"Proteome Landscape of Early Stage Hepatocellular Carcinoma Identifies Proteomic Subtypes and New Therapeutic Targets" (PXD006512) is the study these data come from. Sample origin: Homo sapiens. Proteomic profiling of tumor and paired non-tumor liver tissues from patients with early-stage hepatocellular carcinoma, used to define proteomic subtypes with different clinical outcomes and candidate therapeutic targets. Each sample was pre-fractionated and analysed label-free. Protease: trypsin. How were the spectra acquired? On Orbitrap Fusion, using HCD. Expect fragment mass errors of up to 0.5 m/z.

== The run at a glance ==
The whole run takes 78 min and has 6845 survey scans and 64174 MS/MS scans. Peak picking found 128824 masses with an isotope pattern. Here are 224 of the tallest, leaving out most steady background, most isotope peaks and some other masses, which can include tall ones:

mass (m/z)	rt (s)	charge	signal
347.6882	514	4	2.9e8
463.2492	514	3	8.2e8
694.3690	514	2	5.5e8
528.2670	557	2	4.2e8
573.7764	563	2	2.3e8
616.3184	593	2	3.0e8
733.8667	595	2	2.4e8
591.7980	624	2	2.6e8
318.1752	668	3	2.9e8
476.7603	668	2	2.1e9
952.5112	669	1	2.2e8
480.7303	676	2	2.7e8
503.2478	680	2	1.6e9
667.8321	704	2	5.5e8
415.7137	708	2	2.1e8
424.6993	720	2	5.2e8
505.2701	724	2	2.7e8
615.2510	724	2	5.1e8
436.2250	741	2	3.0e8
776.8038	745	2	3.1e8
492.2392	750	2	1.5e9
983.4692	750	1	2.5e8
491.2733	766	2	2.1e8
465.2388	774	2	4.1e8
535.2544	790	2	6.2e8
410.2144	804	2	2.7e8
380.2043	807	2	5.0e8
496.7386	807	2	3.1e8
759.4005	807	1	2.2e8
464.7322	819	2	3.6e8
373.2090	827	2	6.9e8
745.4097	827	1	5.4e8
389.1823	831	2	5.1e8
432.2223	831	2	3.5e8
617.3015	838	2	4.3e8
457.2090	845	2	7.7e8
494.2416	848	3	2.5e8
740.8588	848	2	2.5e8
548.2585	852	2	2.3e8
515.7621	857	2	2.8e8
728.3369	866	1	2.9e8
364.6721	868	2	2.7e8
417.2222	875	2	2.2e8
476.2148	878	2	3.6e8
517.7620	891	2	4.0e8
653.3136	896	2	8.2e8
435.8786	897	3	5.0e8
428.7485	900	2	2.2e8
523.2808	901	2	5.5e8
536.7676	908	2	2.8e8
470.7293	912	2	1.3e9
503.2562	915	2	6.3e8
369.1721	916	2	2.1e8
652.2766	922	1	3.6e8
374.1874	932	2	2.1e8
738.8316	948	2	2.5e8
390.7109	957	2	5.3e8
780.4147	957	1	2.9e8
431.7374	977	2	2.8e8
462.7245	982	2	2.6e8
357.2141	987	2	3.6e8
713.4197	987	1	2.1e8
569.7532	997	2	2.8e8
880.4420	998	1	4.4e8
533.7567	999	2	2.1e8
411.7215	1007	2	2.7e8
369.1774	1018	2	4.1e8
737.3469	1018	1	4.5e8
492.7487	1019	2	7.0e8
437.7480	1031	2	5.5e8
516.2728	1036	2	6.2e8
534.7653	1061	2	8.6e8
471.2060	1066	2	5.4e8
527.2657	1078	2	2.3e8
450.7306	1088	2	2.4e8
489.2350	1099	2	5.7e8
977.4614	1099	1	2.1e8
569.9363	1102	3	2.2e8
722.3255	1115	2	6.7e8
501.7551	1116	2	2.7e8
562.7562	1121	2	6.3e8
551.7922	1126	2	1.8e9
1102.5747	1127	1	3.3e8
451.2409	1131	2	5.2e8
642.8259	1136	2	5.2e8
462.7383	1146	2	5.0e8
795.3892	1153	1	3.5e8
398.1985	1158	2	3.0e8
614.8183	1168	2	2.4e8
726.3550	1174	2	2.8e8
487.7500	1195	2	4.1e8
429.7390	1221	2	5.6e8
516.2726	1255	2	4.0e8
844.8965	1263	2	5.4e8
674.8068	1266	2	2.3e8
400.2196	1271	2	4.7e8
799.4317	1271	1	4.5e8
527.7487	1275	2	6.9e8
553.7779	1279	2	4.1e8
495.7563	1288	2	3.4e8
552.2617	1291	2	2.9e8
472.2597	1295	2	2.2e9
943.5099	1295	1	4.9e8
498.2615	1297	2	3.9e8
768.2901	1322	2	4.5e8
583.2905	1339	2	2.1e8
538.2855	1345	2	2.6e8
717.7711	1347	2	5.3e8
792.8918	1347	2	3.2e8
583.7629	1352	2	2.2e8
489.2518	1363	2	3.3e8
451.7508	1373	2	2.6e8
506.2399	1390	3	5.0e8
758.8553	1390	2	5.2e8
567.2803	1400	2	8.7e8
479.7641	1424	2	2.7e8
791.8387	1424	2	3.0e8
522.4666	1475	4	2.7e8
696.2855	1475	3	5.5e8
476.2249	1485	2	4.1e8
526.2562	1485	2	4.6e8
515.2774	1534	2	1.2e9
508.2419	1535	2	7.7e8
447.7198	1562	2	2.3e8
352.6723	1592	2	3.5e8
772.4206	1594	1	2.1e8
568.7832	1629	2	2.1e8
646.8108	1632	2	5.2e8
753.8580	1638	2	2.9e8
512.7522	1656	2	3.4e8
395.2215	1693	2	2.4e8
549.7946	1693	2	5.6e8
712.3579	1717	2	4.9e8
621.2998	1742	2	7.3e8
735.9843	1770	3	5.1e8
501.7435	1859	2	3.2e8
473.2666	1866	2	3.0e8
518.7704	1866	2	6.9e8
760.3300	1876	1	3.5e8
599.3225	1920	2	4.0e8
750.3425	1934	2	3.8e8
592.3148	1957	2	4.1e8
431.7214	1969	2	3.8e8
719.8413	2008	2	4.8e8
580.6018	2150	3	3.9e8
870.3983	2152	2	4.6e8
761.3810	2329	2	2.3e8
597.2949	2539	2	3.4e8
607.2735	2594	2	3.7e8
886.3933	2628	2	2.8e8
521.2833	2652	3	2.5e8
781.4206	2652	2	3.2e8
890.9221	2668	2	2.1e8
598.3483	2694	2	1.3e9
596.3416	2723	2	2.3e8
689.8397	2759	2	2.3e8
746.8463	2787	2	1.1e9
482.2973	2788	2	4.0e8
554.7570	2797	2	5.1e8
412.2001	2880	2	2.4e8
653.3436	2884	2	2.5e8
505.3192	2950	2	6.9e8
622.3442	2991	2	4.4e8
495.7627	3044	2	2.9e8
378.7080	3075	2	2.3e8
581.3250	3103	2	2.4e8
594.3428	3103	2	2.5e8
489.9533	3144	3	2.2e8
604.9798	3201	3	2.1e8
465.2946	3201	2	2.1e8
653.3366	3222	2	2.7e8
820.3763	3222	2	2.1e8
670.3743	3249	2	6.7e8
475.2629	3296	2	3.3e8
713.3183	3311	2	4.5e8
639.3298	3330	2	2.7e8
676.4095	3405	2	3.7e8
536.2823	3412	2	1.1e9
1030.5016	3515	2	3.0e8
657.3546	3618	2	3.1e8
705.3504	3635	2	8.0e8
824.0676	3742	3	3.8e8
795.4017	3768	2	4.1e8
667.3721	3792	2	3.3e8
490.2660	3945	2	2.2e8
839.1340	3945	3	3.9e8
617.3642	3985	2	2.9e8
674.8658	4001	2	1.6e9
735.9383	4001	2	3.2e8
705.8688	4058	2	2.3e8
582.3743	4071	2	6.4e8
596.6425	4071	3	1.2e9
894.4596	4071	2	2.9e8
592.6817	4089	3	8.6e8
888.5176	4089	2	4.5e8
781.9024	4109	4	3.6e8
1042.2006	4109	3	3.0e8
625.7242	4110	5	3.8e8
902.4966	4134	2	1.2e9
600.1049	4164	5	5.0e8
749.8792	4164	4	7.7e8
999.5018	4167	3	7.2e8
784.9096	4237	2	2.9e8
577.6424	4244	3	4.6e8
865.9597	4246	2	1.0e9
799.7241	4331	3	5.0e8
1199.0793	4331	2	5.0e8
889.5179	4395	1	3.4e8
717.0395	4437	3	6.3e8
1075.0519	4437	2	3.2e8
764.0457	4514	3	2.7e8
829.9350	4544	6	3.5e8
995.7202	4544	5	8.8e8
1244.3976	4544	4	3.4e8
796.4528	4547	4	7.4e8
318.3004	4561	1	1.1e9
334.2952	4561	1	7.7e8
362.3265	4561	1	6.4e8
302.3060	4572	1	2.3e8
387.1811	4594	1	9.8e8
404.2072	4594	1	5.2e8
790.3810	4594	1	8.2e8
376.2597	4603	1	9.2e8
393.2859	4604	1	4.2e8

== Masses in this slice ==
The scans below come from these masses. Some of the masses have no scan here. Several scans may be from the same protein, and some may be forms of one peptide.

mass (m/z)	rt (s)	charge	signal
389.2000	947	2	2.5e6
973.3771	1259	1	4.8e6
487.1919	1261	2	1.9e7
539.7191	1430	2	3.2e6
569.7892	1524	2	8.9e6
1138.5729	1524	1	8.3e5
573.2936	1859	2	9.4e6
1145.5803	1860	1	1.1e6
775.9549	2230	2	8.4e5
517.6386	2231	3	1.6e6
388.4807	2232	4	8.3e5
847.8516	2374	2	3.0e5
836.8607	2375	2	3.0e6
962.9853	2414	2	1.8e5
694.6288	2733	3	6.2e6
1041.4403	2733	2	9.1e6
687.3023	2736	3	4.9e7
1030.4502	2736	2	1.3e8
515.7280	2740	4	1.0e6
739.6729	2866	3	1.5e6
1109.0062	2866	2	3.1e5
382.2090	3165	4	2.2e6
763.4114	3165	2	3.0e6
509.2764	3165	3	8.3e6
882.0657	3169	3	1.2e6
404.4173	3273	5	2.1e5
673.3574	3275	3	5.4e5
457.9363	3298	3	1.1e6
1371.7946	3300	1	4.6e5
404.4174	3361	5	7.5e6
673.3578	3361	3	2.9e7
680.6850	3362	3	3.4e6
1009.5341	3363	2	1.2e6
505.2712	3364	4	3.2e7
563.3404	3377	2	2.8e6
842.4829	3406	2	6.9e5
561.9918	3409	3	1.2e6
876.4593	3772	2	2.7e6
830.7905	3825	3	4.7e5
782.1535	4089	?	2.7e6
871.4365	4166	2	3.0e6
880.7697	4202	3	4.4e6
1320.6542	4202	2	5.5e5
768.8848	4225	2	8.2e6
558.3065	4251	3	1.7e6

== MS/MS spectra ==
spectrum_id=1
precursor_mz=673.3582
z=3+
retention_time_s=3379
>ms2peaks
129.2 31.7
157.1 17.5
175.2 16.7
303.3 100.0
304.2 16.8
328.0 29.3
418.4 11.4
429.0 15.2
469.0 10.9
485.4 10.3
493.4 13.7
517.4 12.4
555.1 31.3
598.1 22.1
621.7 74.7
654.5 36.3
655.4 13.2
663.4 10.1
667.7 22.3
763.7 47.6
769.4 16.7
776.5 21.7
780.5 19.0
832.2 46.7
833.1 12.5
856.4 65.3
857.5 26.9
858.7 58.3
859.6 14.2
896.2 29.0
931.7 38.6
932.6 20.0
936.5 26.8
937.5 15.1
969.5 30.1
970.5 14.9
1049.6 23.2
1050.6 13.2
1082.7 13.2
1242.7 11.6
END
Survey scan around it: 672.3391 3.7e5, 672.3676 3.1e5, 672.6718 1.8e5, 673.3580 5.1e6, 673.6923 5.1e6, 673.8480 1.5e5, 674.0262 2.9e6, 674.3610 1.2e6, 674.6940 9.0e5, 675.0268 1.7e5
Assigned peaks: 175.2 y(1) +R; 303.3 y(2) +K; 418.4 y(3) +D; 517.4 y(4) +V; 654.5 y(5) +H; 769.4 y(6) +D; 856.4 y(7) +S; 429.0 y(7) 2+; 969.5 y(8) +L; 485.4 y(8) 2+; 1082.7 y(9) +L; 1242.7 y(10) +C(cam); 763.7 y(13) 2+ +GLL; 832.2 y(14) 2+ +H; 555.1 y(14) 3+; 896.2 y(16) 2+ +GA; 931.7 y(17) 2+ +A; 157.1 b(2) +GV; 493.4 b(6); 663.4 b(8) +GL; 776.5 b(9) +L; 936.5 b(10) +C(cam); 469.0 b(10) 2+; 1049.6 b(11) +L; 858.7 b(17) 2+; 129.2 a(2); 621.7 y(17) 3+ or y(10) 2+; 667.7 p-H2O 3+; 655.4 y(5) isotope; 857.5 y(7) isotope; 937.5 b(10) isotope; 970.5 y(8) isotope; 1050.6 b(11) isotope
First choice: GVAGAHGLLC(cam)LLSDHVDKR
Confidence: firm

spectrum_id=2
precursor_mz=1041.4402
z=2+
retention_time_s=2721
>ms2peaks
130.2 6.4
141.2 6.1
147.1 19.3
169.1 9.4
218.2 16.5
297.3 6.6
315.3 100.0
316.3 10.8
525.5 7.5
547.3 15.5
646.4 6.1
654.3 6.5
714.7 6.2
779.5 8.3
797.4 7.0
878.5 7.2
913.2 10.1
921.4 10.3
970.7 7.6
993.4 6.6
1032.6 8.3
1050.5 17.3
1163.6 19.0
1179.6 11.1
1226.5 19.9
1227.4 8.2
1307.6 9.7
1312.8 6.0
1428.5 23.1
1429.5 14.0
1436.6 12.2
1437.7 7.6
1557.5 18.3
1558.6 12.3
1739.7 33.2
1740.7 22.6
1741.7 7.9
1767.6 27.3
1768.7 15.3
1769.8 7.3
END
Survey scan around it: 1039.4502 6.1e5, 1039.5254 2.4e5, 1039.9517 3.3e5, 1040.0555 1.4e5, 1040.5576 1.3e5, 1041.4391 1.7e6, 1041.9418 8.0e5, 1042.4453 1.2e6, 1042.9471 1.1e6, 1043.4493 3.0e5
Assigned peaks: 147.1 y(1) +K; 218.2 y(2) +A; 315.3 y(3) +P; 525.5 y(5) +PI; 993.4 y(9); 1179.6 y(10) +W; 1307.6 y(11) +Q; 1436.6 y(12) +E; 913.2 y(15) 2+ +C(cam)EV; 970.7 y(16) 2+ +D; 547.3 b(5); 646.4 b(6) +V; 1226.5 b(10); 1428.5 b(12) +SD; 1557.5 b(13) +E; 1767.6 b(15) +PI; 130.2 y(1)-NH3; 297.3 y(3)-H2O; 1739.7 a(15); 1032.6 p-H2O 2+; 1227.4 b(10) isotope; 1429.5 b(12) isotope; 1437.7 y(12) isotope; 1558.6 b(13) isotope; 1768.7 b(15) isotope
First choice: AADC(cam)EVEQWDSDEPIPAK with a sodium ion in place of a proton (+21.982 Da) (unlocalised)
Confidence: good

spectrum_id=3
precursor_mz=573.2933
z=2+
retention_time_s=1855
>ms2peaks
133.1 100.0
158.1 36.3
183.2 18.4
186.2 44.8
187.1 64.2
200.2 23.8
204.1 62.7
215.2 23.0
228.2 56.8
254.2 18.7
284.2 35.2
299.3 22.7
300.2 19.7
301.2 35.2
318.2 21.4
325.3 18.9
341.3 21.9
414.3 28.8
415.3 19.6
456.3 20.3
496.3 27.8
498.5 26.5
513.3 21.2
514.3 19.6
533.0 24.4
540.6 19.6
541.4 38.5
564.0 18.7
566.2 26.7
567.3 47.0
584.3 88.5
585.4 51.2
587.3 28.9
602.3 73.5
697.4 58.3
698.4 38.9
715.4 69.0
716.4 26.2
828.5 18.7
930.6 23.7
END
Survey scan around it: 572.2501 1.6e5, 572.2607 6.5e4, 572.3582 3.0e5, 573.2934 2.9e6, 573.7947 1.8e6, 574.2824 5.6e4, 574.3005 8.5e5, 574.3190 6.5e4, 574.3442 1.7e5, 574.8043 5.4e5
Assigned peaks: 133.1 y(1) +N; 204.1 y(2) +A; 318.2 y(3) +N; 200.2 b(2) +QA; 301.2 b(3) +T; 602.3 b(6) +ETA; 715.4 b(7) +I; 828.5 b(8) +L; 186.2 y(2)-H2O; 187.1 y(2)-NH3; 183.2 b(2)-NH3; 284.2 b(3)-NH3; 513.3 b(5)-H2O; 584.3 b(6)-H2O; 697.4 b(7)-H2O
First choice: QATETAILNAN
Confidence: firm

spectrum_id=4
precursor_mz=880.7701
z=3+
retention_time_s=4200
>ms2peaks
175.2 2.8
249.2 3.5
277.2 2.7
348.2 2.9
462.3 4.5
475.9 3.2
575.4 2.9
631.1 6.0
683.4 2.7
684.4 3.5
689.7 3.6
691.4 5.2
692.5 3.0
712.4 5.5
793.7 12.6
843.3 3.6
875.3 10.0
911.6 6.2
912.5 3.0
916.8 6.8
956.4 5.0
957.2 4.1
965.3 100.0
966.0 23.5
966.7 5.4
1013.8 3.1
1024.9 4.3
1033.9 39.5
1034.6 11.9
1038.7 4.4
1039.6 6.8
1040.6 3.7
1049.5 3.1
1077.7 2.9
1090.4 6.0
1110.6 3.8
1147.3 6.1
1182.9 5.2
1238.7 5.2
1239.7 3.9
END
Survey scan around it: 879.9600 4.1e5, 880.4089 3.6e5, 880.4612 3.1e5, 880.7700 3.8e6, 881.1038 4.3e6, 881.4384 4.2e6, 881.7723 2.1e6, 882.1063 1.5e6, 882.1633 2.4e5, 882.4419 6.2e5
Assigned peaks: 175.2 y(1) +R; 691.4 y(5); 911.6 y(7) +GY; 1110.6 y(9) +AQ; 1238.7 y(10) +Q; 793.7 y(13) 2+ +PLD(na); 965.3 y(16) 2+ +PFV; 1033.9 y(17) 2+ +H; 1090.4 y(18) 2+ +I; 1147.3 y(19) 2+ +N; 1182.9 y(20) 2+ +A; 277.2 b(2) +EF; 348.2 b(3) +A; 462.3 b(4) +N; 575.4 b(5) +I; 712.4 b(6) +H; 966.7 b(17)-H2O 2+; 249.2 a(2); 684.4 a(6); 692.5 y(5) isotope; 912.5 y(7) isotope; 1239.7 y(10) isotope
First choice: EFANIHPFVPLDQAQGYQQLFR, carrying a sodium ion in place of a proton (+21.982 Da) at an undetermined site
Confidence: good

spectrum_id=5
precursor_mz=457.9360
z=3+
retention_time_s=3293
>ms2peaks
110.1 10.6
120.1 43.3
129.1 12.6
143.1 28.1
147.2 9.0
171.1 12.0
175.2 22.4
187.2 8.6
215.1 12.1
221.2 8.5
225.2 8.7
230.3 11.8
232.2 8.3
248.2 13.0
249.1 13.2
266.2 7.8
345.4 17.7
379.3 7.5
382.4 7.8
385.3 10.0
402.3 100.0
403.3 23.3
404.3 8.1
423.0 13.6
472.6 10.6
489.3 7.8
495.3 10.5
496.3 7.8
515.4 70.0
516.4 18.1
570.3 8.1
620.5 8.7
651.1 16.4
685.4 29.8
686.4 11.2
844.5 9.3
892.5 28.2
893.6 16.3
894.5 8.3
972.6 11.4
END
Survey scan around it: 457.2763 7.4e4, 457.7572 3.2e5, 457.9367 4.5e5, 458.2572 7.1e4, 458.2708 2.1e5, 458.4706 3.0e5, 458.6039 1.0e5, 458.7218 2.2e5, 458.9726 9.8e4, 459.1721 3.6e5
Assigned peaks: 175.2 y(1) +R; 232.2 y(2) +G; 345.4 y(3) +L; 402.3 y(4) +G; 515.4 y(5) +I; 685.4 y(7) +GI; 972.6 y(10) +STV; 171.1 b(2) +GL; 215.1 y(2)-NH3; 385.3 y(4)-NH3; 382.4 b(4)-H2O; 570.3 b(6)-H2O; 143.1 a(2); 403.3 y(4) isotope; 516.4 y(5) isotope; 686.4 y(7) isotope
First choice: GLTQSTVGIIGLGR
Confidence: firm

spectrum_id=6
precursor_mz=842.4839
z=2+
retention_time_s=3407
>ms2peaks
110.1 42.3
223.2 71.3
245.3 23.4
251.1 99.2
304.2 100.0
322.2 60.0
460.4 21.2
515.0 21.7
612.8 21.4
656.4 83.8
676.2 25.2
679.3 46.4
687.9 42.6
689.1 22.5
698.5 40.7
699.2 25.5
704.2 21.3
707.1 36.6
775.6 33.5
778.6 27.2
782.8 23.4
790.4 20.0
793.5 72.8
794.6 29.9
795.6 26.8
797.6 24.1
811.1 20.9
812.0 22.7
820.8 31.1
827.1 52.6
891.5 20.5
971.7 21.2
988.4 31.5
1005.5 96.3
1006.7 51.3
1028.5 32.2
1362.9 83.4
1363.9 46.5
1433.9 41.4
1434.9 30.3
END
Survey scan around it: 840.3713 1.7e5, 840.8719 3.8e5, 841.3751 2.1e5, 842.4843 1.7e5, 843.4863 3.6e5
Assigned peaks: 460.4 y(4); 656.4 y(6) +PV; 793.5 y(7) +H; 1005.5 y(9) +PN(deam); 1362.9 y(12) +PFL; 1433.9 y(13) +A; 251.1 b(2) +HL; 322.2 b(3) +A; 679.3 b(6) +PFL; 891.5 b(8) +PN(deam); 1028.5 b(9) +H; 515.0 b(9) 2+; 612.8 b(11) 2+ +PV; 304.2 b(3)-H2O; 223.2 a(2); 794.6 y(7) isotope; 1006.7 y(9) isotope; 1363.9 y(12) isotope; 1434.9 y(13) isotope
First choice: HLAPFLPN(deam)HPVISLK
Confidence: good

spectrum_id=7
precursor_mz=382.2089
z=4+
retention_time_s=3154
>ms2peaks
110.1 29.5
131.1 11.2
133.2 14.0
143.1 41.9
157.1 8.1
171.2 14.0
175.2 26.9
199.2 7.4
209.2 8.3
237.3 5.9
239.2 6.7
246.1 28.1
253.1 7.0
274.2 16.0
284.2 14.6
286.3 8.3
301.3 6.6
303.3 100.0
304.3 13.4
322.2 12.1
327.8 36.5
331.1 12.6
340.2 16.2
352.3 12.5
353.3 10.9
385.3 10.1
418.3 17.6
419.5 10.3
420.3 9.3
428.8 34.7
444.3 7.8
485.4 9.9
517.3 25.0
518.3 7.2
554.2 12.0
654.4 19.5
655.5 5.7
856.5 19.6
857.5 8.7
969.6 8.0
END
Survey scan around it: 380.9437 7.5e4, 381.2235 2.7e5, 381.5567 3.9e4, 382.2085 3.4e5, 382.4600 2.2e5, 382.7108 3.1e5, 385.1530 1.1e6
Compared with scan 1, this peptide measures about 492.25 Da lighter. Shared peaks include that scan's y(2), y(3), y(4), y(5), y(7), y(7) 2+, y(8) and y(8) 2+. Shifted by that mass: scan 1's b(8) to 171.2 (b(2) here), b(9) to 284.2 (b(3) here), b(10) to 444.3 (b(4) here).
Assigned peaks: 175.2 y(1) +R; 303.3 y(2) +K; 418.3 y(3) +D; 517.3 y(4) +V; 654.4 y(5) +H; 327.8 y(5) 2+; 385.3 y(6) 2+ +D; 856.5 y(7) +S; 428.8 y(7) 2+; 969.6 y(8) +L; 485.4 y(8) 2+; 171.2 b(2) +GL; 284.2 b(3) +L; 444.3 b(4) +C(cam); 157.1 y(1)-H2O; 143.1 a(2); 286.3 y(2)-NH3 or y(7) 3+; 110.1 immonium H; 518.3 y(4) isotope; 655.5 y(5) isotope; 857.5 y(7) isotope
First choice: GLLC(cam)LLSDHVDKR
Confidence: firm

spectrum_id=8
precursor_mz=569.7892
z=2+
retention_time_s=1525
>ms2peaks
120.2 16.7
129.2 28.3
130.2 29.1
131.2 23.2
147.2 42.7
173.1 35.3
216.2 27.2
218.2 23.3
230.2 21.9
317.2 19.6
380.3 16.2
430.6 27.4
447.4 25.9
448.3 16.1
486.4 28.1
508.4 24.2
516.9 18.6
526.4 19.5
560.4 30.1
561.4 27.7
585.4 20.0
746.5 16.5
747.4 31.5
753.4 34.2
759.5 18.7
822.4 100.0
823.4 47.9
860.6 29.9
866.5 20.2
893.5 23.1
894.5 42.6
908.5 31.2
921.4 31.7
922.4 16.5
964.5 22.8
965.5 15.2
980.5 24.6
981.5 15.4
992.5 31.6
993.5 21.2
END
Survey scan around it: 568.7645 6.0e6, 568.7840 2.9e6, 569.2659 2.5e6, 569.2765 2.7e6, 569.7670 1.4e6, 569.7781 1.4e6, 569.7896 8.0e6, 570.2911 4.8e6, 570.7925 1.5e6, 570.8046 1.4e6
Assigned peaks: 147.2 y(1) +K; 218.2 y(2) +A; 317.2 y(3) +V; 753.4 y(7); 866.5 y(8) +I; 980.5 y(9) +N; 526.4 y(10) 2+ +A; 822.4 b(8); 921.4 b(9) +V; 992.5 b(10) +A; 130.2 y(1)-NH3; 893.5 a(9); 964.5 a(10); 560.4 p-H2O 2+; 823.4 b(8) isotope; 922.4 b(9) isotope; 981.5 y(9) isotope; 993.5 b(10) isotope
First choice: SANIEAVDVAK + a sodium ion in place of a proton (+21.982 Da) (site open)
Confidence: good

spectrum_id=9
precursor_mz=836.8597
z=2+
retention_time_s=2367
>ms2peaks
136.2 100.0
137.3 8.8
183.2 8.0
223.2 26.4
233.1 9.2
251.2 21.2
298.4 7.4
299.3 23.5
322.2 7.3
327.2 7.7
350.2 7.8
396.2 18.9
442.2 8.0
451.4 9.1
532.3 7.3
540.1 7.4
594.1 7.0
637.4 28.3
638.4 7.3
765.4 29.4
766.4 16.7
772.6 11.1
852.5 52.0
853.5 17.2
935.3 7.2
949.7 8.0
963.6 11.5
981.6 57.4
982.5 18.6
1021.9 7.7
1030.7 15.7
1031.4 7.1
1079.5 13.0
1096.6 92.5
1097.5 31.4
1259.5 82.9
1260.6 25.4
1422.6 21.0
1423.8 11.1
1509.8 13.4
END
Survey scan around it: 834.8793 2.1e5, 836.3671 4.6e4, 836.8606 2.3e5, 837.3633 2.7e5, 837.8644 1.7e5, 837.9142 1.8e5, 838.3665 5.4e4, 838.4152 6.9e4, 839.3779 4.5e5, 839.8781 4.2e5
Assigned peaks: 451.4 y(3) +IYR; 637.4 y(5) +GE; 765.4 y(6) +Q; 852.5 y(7) +S; 981.6 y(8) +E; 1096.6 y(9) +D; 1259.5 y(10) +Y; 1422.6 y(11) +Y; 1509.8 y(12) +S; 251.2 b(2) +YS; 963.6 y(8)-H2O; 1079.5 y(9)-NH3; 233.1 b(2)-H2O; 396.2 b(3)-H2O; 223.2 a(2); 638.4 y(5) isotope; 766.4 y(6) isotope; 853.5 y(7) isotope; 982.5 y(8) isotope; 1097.5 y(9) isotope; 1260.6 y(10) isotope; 1423.8 y(11) isotope
First choice: YSYYDESQGEIYR
Confidence: firm

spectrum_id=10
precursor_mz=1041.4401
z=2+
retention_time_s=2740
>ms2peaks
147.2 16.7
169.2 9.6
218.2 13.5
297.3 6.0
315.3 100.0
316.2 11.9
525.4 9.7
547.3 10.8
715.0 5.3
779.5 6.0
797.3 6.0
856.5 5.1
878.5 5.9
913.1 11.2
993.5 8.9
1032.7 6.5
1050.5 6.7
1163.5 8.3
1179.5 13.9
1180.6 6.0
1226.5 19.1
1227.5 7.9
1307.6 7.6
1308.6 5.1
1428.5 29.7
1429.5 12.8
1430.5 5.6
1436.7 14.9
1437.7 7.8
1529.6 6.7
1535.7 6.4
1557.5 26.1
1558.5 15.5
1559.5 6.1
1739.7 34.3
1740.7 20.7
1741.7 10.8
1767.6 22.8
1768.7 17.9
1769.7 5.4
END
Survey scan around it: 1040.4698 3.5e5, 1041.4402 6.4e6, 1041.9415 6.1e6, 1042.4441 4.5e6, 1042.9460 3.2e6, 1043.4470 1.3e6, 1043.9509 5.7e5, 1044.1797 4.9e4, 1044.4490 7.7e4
Assigned peaks: nothing assigned
First choice: no peptide assigned

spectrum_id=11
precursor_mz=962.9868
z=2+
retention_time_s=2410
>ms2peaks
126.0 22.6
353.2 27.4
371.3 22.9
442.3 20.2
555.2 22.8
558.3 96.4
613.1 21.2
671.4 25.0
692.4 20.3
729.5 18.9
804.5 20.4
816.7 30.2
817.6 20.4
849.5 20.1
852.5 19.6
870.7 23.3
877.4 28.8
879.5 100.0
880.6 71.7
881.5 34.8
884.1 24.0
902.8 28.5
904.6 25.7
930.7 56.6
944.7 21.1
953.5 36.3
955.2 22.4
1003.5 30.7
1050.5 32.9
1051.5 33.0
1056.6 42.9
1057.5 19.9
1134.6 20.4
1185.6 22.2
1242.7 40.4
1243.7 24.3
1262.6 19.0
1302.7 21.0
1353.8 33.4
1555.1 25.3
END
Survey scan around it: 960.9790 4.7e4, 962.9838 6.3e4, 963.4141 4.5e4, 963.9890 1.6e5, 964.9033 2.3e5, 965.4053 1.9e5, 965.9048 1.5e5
Assigned peaks: 558.3 y(5); 671.4 y(6) +L; 1056.6 y(10); 1185.6 y(11) +E; 1242.7 y(12) +G; 371.3 b(3) +ELQ; 442.3 b(4) +A; 555.2 b(5) +L; 613.1 y(12)-H2O 2+; 353.2 b(3)-H2O; 852.5 b(8)-NH3 or y(8)-H2O; 953.5 p-H2O 2+; 1057.5 y(10) isotope; 1243.7 y(12) isotope
First choice: ELQALQGEGEAQLPEGQK
Confidence: firm

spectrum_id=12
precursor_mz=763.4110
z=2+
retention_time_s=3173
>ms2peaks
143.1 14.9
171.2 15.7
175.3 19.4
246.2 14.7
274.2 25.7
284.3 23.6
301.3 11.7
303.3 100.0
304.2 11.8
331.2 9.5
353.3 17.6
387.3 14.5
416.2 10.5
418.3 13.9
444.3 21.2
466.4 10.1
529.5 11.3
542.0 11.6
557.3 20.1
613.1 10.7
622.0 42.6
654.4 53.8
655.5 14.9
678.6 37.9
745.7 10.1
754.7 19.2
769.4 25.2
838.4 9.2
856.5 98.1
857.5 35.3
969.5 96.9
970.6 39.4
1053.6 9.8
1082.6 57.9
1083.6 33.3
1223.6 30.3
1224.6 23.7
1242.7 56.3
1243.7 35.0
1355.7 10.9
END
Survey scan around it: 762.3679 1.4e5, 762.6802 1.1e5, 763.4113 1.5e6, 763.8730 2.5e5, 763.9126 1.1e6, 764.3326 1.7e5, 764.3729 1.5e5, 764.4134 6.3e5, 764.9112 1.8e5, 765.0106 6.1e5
Same neutral mass as scan 7, in a different charge state and at about the same time. The peaks in common include that scan's b(3), b(4), y(1), y(2), y(3), y(5), y(7) and y(8).
Assigned peaks: 175.3 y(1) +R; 303.3 y(2) +K; 418.3 y(3) +D; 654.4 y(5) +HV; 769.4 y(6) +D; 856.5 y(7) +S; 969.5 y(8) +L; 1082.6 y(9) +L; 542.0 y(9) 2+; 1242.7 y(10) +C(cam); 622.0 y(10) 2+; 1355.7 y(11) +L; 678.6 y(11) 2+; 171.2 b(2) +GL; 284.3 b(3) +L; 444.3 b(4) +C(cam); 557.3 b(5) +L; 1223.6 b(11); 838.4 y(7)-H2O; 143.1 a(2); 416.2 a(4); 529.5 a(5); 754.7 p-H2O 2+; 655.5 y(5) isotope; 857.5 y(7) isotope; 970.6 y(8) isotope; 1083.6 y(9) isotope; 1243.7 y(10) isotope
First choice: GLLC(cam)LLSDHVDKR
Confidence: firm

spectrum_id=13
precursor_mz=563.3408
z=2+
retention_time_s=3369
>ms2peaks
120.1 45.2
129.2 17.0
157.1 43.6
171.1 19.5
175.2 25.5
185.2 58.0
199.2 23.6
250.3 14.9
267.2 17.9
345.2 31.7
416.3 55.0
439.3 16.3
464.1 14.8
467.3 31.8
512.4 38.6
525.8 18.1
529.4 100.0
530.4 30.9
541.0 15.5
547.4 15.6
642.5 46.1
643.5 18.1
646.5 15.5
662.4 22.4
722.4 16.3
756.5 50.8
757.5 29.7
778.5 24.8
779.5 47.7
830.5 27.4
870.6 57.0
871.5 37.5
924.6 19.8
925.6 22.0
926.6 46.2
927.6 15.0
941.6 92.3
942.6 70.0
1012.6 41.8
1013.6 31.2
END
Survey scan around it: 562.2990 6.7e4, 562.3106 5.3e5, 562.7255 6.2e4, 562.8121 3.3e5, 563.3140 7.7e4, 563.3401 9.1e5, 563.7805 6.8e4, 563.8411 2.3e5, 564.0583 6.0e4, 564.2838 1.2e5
Assigned peaks: 175.2 y(1) +R; 345.2 y(3) +GL; 416.3 y(4) +A; 529.4 y(5) +L; 642.5 y(6) +L; 756.5 y(7) +N; 870.6 y(8) +N; 941.6 y(9) +A; 1012.6 y(10) +A; 185.2 b(2) +LA; 924.6 y(9)-NH3; 467.3 b(5)-NH3; 157.1 a(2) or y(1)-H2O; 530.4 y(5) isotope; 643.5 y(6) isotope; 757.5 y(7) isotope; 871.5 y(8) isotope; 942.6 y(9) isotope; 1013.6 y(10) isotope
First choice: LAANNLLAGLR
Confidence: firm

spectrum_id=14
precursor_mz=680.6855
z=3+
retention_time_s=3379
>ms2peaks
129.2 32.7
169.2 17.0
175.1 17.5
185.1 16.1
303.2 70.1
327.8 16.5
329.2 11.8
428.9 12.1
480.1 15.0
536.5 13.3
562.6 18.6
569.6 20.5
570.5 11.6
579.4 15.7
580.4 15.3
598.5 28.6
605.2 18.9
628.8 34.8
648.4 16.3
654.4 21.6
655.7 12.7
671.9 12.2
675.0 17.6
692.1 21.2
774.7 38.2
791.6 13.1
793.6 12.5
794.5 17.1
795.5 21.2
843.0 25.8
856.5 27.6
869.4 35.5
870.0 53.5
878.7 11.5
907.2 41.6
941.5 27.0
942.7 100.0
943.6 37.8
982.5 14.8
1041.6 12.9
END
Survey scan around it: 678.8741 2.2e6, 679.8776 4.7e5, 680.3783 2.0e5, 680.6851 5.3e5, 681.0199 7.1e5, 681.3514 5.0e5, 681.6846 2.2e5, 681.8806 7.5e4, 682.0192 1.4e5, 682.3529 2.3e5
Assigned peaks: nothing assigned
First choice: unknown

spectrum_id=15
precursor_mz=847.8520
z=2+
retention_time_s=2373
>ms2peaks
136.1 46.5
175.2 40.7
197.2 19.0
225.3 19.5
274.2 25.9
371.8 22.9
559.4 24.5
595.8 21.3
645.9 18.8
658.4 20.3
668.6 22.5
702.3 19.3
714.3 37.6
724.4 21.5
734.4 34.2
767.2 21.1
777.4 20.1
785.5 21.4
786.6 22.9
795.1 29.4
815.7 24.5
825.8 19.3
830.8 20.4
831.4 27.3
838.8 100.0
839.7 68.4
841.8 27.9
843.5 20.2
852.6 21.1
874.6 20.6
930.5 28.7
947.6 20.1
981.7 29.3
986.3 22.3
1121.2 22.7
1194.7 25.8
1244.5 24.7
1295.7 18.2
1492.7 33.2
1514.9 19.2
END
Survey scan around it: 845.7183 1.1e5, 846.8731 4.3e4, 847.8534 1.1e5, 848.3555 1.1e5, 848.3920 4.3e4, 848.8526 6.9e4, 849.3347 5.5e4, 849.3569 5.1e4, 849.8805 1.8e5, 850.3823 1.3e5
Assigned peaks: 175.2 y(1) +R; 852.6 y(7); 981.7 y(8) +E; 714.3 b(5); 843.5 b(6) +E; 930.5 b(7) +S; 1244.5 b(10) +QGE; 559.4 b(4)-H2O; 1492.7 a(12); 838.8 p-H2O 2+
First choice: YSYYDESQGEIYR plus a sodium ion in place of a proton (+21.982 Da), site not determined
Confidence: good

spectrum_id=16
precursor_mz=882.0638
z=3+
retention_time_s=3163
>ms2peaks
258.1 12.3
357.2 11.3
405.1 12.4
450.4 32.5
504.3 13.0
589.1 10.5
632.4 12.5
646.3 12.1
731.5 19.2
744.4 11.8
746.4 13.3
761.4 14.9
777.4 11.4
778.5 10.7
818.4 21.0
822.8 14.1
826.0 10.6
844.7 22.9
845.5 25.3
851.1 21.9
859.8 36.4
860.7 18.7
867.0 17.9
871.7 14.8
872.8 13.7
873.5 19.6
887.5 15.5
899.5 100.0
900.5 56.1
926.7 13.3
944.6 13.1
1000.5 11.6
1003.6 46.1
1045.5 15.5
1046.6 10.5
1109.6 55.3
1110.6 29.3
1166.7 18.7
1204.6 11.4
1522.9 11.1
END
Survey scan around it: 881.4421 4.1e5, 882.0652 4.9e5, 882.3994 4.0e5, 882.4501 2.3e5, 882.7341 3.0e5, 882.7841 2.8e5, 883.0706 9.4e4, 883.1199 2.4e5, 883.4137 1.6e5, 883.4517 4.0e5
Assigned peaks: 731.5 y(5); 899.5 y(7) +PA; 450.4 y(7) 2+; 1109.6 y(9) +PI; 871.7 y(14) 2+; 258.1 b(3) +AAD; 1204.6 b(10); 873.5 b(15) 2+; 926.7 y(15)-H2O 2+; 646.3 b(6) or b(11) 2+; 900.5 y(7) isotope; 1110.6 y(9) isotope
First choice: AADC(cam)EVEQWDSDEPIPAK(cam)ELER
Confidence: speculative

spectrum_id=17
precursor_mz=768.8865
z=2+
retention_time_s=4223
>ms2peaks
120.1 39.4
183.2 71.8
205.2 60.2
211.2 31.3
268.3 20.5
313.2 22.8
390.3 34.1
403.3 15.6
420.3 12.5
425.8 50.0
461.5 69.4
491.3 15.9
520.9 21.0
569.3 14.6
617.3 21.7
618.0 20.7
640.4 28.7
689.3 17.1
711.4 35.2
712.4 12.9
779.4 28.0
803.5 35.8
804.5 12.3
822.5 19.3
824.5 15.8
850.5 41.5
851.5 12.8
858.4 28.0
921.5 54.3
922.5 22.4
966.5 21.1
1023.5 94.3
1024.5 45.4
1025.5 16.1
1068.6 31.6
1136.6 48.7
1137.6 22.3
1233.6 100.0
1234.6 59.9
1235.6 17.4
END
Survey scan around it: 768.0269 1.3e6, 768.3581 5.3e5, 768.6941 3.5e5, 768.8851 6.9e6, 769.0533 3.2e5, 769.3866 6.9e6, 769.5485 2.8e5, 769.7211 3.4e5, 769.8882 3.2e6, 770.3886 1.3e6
Assigned peaks: 313.2 y(2) +FF; 689.3 y(6); 803.5 y(8) +GG; 966.5 y(9) +Y; 1023.5 y(10) +G; 1136.6 y(11) +L; 1233.6 y(12) +P; 617.3 y(12) 2+; 205.2 b(2) +FG; 804.5 y(8) isotope; 1024.5 y(10) isotope; 1137.6 y(11) isotope; 1234.6 y(12) isotope
First choice: FGVPLGYGGPHAAFF
Confidence: firm

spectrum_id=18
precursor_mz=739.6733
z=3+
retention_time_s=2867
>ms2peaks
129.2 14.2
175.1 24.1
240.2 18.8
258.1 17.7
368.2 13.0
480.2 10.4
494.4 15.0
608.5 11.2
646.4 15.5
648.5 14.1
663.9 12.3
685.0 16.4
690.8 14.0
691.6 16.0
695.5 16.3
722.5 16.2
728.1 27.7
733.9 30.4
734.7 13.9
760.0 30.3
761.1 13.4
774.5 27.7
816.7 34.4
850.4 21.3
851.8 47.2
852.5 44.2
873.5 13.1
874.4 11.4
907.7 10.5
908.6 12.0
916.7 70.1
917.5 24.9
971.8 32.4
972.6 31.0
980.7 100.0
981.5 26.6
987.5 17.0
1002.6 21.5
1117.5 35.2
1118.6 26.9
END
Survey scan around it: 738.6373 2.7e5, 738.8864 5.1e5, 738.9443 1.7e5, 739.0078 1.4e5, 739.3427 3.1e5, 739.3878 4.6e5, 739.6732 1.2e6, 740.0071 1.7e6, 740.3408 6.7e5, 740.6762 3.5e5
Assigned peaks: 175.1 y(1) +R; 646.4 y(5); 774.5 y(6) +Q; 873.5 y(7) +V; 1002.6 y(8) +E; 1117.5 y(9) +D; 760.0 y(12) 2+ +E(na)HI; 816.7 y(13) 2+ +I; 851.8 y(14) 2+ +A; 916.7 y(15) 2+ +E; 980.7 y(16) 2+ +Q; 258.1 b(2) +EQ; 850.4 b(7); 987.5 b(8) +H; 494.4 b(8) 2+; 608.5 b(10) 2+ +ID; 722.5 b(12) 2+ +EV; 240.2 b(2)-H2O; 368.2 b(3)-H2O; 663.9 b(11)-H2O 2+; 907.7 y(15)-H2O 2+ or b(15) 2+; 733.9 p-H2O 3+; 1118.6 y(9) isotope
First choice: EQQEAIEHIDEVQNEIDR plus a sodium ion in place of a proton (+21.982 Da), site not determined
Confidence: good

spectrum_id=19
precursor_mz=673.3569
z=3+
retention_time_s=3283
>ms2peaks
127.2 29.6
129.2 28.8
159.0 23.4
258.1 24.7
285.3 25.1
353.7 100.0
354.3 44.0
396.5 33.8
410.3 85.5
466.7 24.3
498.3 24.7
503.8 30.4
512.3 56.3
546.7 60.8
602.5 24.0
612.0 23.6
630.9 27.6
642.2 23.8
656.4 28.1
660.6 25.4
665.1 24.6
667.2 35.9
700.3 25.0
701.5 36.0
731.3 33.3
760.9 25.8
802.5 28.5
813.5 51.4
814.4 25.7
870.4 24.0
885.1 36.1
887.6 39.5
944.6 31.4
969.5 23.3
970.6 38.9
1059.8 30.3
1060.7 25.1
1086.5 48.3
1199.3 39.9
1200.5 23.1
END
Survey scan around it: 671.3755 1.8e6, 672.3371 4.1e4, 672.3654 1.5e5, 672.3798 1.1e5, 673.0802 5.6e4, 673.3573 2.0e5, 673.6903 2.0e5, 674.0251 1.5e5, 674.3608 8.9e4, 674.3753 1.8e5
Assigned peaks: 498.3 y(4); 700.3 y(6) +SD; 813.5 y(7) +L; 1086.5 y(9) +C(cam)L; 602.5 y(17) 3+; 512.3 b(6); 353.7 b(8) 2+ +HG; 410.3 b(9) 2+ +L; 466.7 b(10) 2+ +L; 546.7 b(11) 2+ +C(cam); 760.9 b(15) 2+; 285.3 a(3); 129.2 a(1) or y(1)-H2O; 870.4 b(17)-NH3 2+ or b(17)-H2O 2+; 814.4 y(7) isotope
First choice: RGVAGAHGLLC(cam)LLSDHVDK
Confidence: good

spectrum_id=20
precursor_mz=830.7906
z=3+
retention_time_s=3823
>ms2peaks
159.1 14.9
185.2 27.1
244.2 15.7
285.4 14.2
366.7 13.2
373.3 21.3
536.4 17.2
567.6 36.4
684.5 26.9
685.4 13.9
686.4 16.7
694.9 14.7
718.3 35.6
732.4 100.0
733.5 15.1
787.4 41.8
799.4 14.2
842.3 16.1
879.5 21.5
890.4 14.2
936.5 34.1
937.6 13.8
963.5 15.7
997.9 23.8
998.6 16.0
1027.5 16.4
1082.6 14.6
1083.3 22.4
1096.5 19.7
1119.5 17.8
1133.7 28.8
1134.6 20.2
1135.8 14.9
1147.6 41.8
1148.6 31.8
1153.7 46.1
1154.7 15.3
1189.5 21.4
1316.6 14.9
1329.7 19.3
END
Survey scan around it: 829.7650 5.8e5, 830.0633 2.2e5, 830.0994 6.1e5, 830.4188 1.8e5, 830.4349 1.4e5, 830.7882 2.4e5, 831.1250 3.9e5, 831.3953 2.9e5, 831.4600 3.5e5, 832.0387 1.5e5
Assigned peaks: 684.5 y(6); 1133.7 y(10); 567.6 y(10) 2+; 890.4 y(16) 2+; 997.9 y(18) 2+ +DV; 1082.6 y(20) 2+ +GL; 1153.7 y(22) 2+ +AA; 1189.5 y(23) 2+ +A; 185.2 b(2) +IA; 1147.6 b(12); 787.4 y(14)-H2O 2+ or y(23)-H2O 3+; 685.4 y(6) isotope; 1134.6 y(10) isotope; 1148.6 b(12) isotope
First choice: IAAAGLDVTSPEPLPTNHPLLTLK with a sodium ion in place of a proton (+21.982 Da); the site is not settled
Confidence: tentative

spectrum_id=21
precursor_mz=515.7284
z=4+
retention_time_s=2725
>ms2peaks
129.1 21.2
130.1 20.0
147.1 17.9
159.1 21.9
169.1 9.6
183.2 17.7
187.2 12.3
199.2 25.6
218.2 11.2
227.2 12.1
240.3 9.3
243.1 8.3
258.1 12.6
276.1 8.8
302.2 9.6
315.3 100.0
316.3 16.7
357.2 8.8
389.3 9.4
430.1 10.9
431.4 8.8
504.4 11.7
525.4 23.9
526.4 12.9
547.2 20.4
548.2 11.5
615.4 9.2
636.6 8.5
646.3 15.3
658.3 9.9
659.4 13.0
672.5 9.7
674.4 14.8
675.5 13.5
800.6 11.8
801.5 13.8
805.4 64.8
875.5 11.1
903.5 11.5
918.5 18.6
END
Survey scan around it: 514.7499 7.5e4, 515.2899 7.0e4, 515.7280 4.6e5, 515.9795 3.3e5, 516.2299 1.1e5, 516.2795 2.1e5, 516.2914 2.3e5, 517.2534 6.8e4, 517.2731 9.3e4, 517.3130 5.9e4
Relative to scan 2, the neutral mass is about 21.98 Da lighter. Recurring here: scan 2's b(5), b(6), y(1), y(2), y(3) and y(5).
Assigned peaks: 147.1 y(1) +K; 218.2 y(2) +A; 315.3 y(3) +P; 525.4 y(5) +PI; 258.1 b(3) +AAD; 547.2 b(5) +C(cam)E; 646.3 b(6) +V; 903.5 b(8) +EQ; 129.1 y(1)-H2O; 159.1 immonium W
First choice: AADC(cam)EVEQWDSDEPIPAK
Confidence: good

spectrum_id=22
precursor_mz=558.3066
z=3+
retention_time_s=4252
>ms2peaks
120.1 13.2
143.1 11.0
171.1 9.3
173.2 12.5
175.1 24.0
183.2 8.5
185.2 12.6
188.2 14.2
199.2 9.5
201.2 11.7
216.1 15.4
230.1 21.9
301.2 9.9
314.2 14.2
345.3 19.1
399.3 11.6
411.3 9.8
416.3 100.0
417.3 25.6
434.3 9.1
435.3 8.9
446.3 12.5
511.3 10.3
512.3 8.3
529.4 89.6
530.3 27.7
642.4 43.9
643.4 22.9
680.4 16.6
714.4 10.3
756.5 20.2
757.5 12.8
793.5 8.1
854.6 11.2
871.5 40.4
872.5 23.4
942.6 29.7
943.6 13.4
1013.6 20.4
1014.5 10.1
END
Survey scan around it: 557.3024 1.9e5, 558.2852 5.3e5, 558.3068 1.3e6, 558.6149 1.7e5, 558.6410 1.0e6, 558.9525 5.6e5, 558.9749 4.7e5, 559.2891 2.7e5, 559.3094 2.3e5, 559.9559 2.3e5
Against scan 13, this peptide measures about 547.23 Da heavier. Shared peaks include scan 13's y(1), y(3), y(4), y(5) and y(6).
Assigned peaks: 175.1 y(1) +R; 345.3 y(3) +GL; 173.2 y(3) 2+; 416.3 y(4) +A; 529.4 y(5) +L; 642.4 y(6) +L; 757.5 y(7) +N(deam); 871.5 y(8) +N; 942.6 y(9) +A; 1013.6 y(10) +A; 216.1 b(2) +NT; 434.3 b(4) +MS; 399.3 y(4)-NH3; 511.3 y(5)-H2O; 714.4 b(7)-NH3; 188.2 a(2); 417.3 y(4) isotope; 530.3 y(5) isotope; 643.4 y(6) isotope; 872.5 y(8) isotope; 943.6 y(9) isotope; 1014.5 y(10) isotope
First choice: NTMSLLAANN(deam)LLAGLR
Confidence: tentative
Other contenders: NTMSLLAAN(deam)NLLAGLR (tentative)
Positional isomers that this scan does not fully resolve.

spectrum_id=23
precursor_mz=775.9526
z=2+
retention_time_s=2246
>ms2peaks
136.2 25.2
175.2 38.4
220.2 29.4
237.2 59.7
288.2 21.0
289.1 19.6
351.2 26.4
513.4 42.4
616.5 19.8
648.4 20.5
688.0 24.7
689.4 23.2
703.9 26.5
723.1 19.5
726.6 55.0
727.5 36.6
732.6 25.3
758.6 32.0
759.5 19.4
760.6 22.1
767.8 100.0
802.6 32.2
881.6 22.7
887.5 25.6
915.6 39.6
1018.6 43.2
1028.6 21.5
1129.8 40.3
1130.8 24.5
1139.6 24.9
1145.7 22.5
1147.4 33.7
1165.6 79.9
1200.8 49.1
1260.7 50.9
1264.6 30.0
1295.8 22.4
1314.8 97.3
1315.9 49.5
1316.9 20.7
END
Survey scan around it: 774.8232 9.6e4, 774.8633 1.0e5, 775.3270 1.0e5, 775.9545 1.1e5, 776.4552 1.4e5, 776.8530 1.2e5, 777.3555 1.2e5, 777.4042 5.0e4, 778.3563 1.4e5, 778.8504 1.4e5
Assigned peaks: 175.2 y(1) +R; 689.4 y(6); 802.6 y(7) +L; 915.6 y(8) +I; 1028.6 y(9) +L; 1129.8 y(10) +T; 1200.8 y(11) +A; 1314.8 y(12) +N; 726.6 y(13) 2+ +H; 237.2 b(2) +VH; 351.2 b(3) +N; 220.2 b(2)-NH3; 767.8 p-NH3 2+; 1130.8 y(10) isotope; 1315.9 y(12) isotope
First choice: VHNATLILSEGLKR
Confidence: firm

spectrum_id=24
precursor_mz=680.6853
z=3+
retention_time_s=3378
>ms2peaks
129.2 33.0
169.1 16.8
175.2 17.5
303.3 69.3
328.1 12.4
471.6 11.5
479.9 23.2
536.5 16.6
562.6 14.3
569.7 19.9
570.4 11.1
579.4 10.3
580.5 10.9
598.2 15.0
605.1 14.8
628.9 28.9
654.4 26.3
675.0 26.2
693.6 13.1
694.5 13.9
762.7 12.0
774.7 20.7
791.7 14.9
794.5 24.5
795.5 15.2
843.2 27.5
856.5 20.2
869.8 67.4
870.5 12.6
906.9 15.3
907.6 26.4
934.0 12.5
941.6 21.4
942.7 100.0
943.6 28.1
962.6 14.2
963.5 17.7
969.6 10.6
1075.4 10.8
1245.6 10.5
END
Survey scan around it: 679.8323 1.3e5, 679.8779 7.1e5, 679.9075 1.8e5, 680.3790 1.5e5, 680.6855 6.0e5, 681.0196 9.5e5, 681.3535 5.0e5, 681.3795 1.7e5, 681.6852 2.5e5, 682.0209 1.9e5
Assigned peaks: nothing assigned
First choice: unassigned

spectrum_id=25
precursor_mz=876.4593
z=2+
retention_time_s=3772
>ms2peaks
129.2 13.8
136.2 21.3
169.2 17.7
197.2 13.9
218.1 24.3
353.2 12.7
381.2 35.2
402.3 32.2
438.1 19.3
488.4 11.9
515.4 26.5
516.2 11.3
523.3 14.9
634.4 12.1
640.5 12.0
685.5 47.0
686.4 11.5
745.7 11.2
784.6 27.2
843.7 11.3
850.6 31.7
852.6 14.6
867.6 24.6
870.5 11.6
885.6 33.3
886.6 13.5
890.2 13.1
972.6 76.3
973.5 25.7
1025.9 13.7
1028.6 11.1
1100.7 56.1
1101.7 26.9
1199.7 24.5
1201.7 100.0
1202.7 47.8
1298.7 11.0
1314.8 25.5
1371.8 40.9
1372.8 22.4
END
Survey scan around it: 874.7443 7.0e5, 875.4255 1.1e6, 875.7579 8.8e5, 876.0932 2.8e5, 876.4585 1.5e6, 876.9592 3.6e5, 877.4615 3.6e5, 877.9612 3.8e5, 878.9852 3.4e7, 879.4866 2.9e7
Compared with scan 5, the neutral mass is about 380.12 Da heavier. The peaks in common include that scan's y(4), y(5), y(7) and y(10).
Assigned peaks: 402.3 y(4); 515.4 y(5) +I; 685.5 y(7) +GI; 784.6 y(8) +V; 885.6 y(9) +T; 972.6 y(10) +S; 1100.7 y(11) +Q; 1201.7 y(12) +T; 1314.8 y(13) +L; 1371.8 y(14) +G; 218.1 b(2) +C(cam)G; 381.2 b(3) +Y; 438.1 b(4) +G; 634.4 b(6)-H2O; 353.2 a(3); 523.3 a(5); 136.2 immonium Y; 516.2 y(5) isotope; 886.6 y(9) isotope; 973.5 y(10) isotope; 1101.7 y(11) isotope; 1202.7 y(12) isotope; 1372.8 y(14) isotope
First choice: C(cam)GYGLTQSTVGIIGLGR
Confidence: firm

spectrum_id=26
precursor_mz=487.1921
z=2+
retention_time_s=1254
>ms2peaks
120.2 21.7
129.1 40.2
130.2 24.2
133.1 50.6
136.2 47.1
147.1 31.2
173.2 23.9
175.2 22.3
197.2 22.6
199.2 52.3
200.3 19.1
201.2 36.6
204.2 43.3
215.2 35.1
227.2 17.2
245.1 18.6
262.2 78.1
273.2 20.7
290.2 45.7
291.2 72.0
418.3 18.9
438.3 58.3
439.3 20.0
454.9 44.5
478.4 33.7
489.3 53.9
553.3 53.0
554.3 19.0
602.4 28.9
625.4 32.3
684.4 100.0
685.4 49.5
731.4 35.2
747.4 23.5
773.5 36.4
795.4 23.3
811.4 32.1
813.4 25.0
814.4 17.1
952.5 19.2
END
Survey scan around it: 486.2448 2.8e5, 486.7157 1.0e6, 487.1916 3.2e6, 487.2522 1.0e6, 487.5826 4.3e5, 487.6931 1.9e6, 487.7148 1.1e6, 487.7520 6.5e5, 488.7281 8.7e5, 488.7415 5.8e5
Assigned peaks: 147.1 y(1) +K; 204.2 y(2) +G; 291.2 y(3) +S; 438.3 y(4) +F; 553.3 y(5) +D; 684.4 y(6) +M; 813.4 y(7) +E; 290.2 b(2) +C(cam)E; 129.1 y(1)-H2O; 273.2 y(3)-H2O; 795.4 y(7)-H2O; 133.1 a(1); 262.2 a(2); 478.4 p-H2O 2+; 120.2 immonium F; 439.3 y(4) isotope; 554.3 y(5) isotope; 685.4 y(6) isotope
First choice: C(cam)EMDFSGK
Confidence: firm

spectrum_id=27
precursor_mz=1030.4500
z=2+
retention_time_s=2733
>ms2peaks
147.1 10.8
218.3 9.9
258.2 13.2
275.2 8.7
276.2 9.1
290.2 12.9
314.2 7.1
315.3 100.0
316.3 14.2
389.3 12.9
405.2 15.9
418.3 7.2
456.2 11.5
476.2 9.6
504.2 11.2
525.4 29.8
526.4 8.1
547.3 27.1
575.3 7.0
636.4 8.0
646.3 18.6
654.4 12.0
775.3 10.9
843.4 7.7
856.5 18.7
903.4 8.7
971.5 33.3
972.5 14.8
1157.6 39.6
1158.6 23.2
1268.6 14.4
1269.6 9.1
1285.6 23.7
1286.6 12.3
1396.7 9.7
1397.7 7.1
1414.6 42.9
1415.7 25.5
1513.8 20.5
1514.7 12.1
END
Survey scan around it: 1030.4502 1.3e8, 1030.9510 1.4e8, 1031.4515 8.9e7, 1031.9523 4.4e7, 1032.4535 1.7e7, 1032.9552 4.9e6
Same neutral mass as scan 21, at another charge and at about the same time. The peaks in common include that scan's b(3), b(5), b(6), b(8), y(1), y(2), y(3) and y(5).
Assigned peaks: 147.1 y(1) +K; 218.3 y(2) +A; 315.3 y(3) +P; 525.4 y(5) +PI; 654.4 y(6) +E; 856.5 y(8) +SD; 971.5 y(9) +D; 1157.6 y(10) +W; 1285.6 y(11) +Q; 1414.6 y(12) +E; 1513.8 y(13) +V; 258.2 b(3) +AAD; 418.3 b(4) +C(cam); 547.3 b(5) +E; 646.3 b(6) +V; 775.3 b(7) +E; 903.4 b(8) +Q; 636.4 y(6)-H2O; 1268.6 y(11)-NH3; 1396.7 y(12)-H2O; 526.4 y(5) isotope; 972.5 y(9) isotope; 1158.6 y(10) isotope; 1269.6 y(11)-NH3 isotope; 1286.6 y(11) isotope; 1415.7 y(12) isotope; 1514.7 y(13) isotope
First choice: AADC(cam)EVEQWDSDEPIPAK
Confidence: firm

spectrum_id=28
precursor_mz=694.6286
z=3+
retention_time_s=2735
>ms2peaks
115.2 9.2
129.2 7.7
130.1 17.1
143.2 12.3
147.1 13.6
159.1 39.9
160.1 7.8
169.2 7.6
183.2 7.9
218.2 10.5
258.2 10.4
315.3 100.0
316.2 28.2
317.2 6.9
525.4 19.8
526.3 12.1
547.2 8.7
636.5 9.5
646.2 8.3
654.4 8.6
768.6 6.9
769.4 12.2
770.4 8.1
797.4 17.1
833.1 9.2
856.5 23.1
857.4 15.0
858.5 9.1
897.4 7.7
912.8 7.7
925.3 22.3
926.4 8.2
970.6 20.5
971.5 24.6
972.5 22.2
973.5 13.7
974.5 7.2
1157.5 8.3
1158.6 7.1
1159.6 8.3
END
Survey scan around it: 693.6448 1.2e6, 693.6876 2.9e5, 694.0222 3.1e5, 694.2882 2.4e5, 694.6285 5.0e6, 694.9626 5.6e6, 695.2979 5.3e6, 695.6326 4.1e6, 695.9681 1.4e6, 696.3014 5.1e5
Same neutral mass as scan 2, in a different charge state and at about the same time. A modification may sit on another residue here, which would move the fragments between the two sites. Recurring here: that scan's b(5), b(6), y(1), y(2), y(3), y(5), y(15) 2+ and y(16) 2+.
Assigned peaks: 147.1 y(1) +K; 218.2 y(2) +A; 315.3 y(3) +P; 525.4 y(5) +PI; 654.4 y(6) +E; 769.4 y(7) +D; 856.5 y(8) +S; 971.5 y(9) +D; 1157.5 y(10) +W; 768.6 y(13) 2+ +VE(na)Q; 833.1 y(14) 2+ +E; 912.8 y(15) 2+ +C(cam); 970.6 y(16) 2+ +D; 143.2 b(2) +AA; 258.2 b(3) +D; 547.2 b(5) +C(cam)E; 646.2 b(6) +V; 797.4 b(7) +E(na); 925.3 b(8) +Q; 129.2 y(1)-H2O; 130.1 y(1)-NH3; 636.5 y(6)-H2O; 115.2 a(2); 897.4 a(8); 159.1 immonium W; 857.4 y(8) isotope; 926.4 b(8) isotope; 1158.6 y(10) isotope
First choice: AADC(cam)EVEQWDSDEPIPAK with a sodium ion in place of a proton (+21.982 Da) (unlocalised)
Confidence: good

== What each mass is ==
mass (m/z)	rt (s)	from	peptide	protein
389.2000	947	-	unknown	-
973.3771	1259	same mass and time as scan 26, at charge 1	C(cam)EMDFSGK	GLDC
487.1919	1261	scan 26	C(cam)EMDFSGK	GLDC
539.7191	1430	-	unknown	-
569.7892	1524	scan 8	SANIEAVDVAK, carrying a sodium ion in place of a proton (+21.982 Da) at an undetermined site	GLDC
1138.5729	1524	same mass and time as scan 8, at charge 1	SANIEAVDVAK with a sodium ion in place of a proton (+21.982 Da) (unlocalised)	GLDC
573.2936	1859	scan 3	QATETAILNAN	GLDC
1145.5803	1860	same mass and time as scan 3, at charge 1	QATETAILNAN	GLDC
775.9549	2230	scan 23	VHNATLILSEGLKR	GLDC
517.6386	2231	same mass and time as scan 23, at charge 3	VHNATLILSEGLKR	GLDC
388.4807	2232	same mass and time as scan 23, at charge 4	VHNATLILSEGLKR	GLDC
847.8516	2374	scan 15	YSYYDESQGEIYR with a sodium ion in place of a proton (+21.982 Da) (unlocalised)	MEMO1
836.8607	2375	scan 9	YSYYDESQGEIYR	MEMO1
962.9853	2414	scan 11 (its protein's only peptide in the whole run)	ELQALQGEGEAQLPEGQK	MYO7A (rests on one peptide)
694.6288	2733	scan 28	AADC(cam)EVEQWDSDEPIPAK plus a sodium ion in place of a proton (+21.982 Da), site not determined	GRHPR
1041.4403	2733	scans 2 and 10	AADC(cam)EVEQWDSDEPIPAK with a sodium ion in place of a proton (+21.982 Da) (unlocalised)	GRHPR
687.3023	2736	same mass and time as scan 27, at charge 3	AADC(cam)EVEQWDSDEPIPAK	GRHPR
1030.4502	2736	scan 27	AADC(cam)EVEQWDSDEPIPAK	GRHPR
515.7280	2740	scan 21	AADC(cam)EVEQWDSDEPIPAK	GRHPR
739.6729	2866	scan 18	EQQEAIEHIDEVQNEIDR + a sodium ion in place of a proton (+21.982 Da) (site open)	SET (or a close relative)
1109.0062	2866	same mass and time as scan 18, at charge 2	EQQEAIEHIDEVQNEIDR plus a sodium ion in place of a proton (+21.982 Da), site not determined	SET (or a close relative)
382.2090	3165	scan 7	GLLC(cam)LLSDHVDKR	GRHPR
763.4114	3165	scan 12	GLLC(cam)LLSDHVDKR	GRHPR
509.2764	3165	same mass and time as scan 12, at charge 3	GLLC(cam)LLSDHVDKR	GRHPR
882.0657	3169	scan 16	AADC(cam)EVEQWDSDEPIPAK(cam)ELER (only a guess)	GRHPR, if the peptide is right
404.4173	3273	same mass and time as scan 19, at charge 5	RGVAGAHGLLC(cam)LLSDHVDK	GRHPR
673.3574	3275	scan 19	RGVAGAHGLLC(cam)LLSDHVDK	GRHPR
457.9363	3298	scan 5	GLTQSTVGIIGLGR	GRHPR
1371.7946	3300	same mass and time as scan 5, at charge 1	GLTQSTVGIIGLGR	GRHPR
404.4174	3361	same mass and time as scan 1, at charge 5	GVAGAHGLLC(cam)LLSDHVDKR	GRHPR
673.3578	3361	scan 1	GVAGAHGLLC(cam)LLSDHVDKR	GRHPR
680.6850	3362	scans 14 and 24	unknown	-
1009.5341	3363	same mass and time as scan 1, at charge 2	GVAGAHGLLC(cam)LLSDHVDKR	GRHPR
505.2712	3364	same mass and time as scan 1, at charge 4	GVAGAHGLLC(cam)LLSDHVDKR	GRHPR
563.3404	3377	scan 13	LAANNLLAGLR	GRHPR
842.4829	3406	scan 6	HLAPFLPN(deam)HPVISLK	GLDC
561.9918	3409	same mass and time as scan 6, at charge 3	HLAPFLPN(deam)HPVISLK	GLDC
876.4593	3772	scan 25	C(cam)GYGLTQSTVGIIGLGR	GRHPR
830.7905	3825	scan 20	IAAAGLDVTSPEPLPTNHPLLTLK plus a sodium ion in place of a proton (+21.982 Da), site not determined (only a guess)	GRHPR, if the peptide is right
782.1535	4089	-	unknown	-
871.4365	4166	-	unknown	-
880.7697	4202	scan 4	EFANIHPFVPLDQAQGYQQLFR with a sodium ion in place of a proton (+21.982 Da); the site is not settled	GLDC
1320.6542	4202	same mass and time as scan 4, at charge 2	EFANIHPFVPLDQAQGYQQLFR, carrying a sodium ion in place of a proton (+21.982 Da) at an undetermined site	GLDC
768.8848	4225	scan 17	FGVPLGYGGPHAAFF	GLDC
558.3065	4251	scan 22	NTMSLLAANN(deam)LLAGLR (site uncertain)	GRHPR

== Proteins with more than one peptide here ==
- Scans 1, 2, 5, 7, 12, 13, 19, 21, 22, 25, 27 and 28: 8 peptides of Glyoxylate reductase/hydroxypyruvate reductase (GRHPR, Q9UBQ7). These scans cover residues 26-43, 47-66, 147-163 and 303-318 of its 328 residues. Scans 16 and 20 may belong here too.
- Scans 3, 4, 6, 8, 17, 23 and 26: 7 peptides of Glycine dehydrogenase (decarboxylating), mitochondrial (GLDC, P23378). These scans cover residues 250-257, 320-334, 411-424, 575-596, 775-789, 828-838 and 873-883 of its 1020 residues.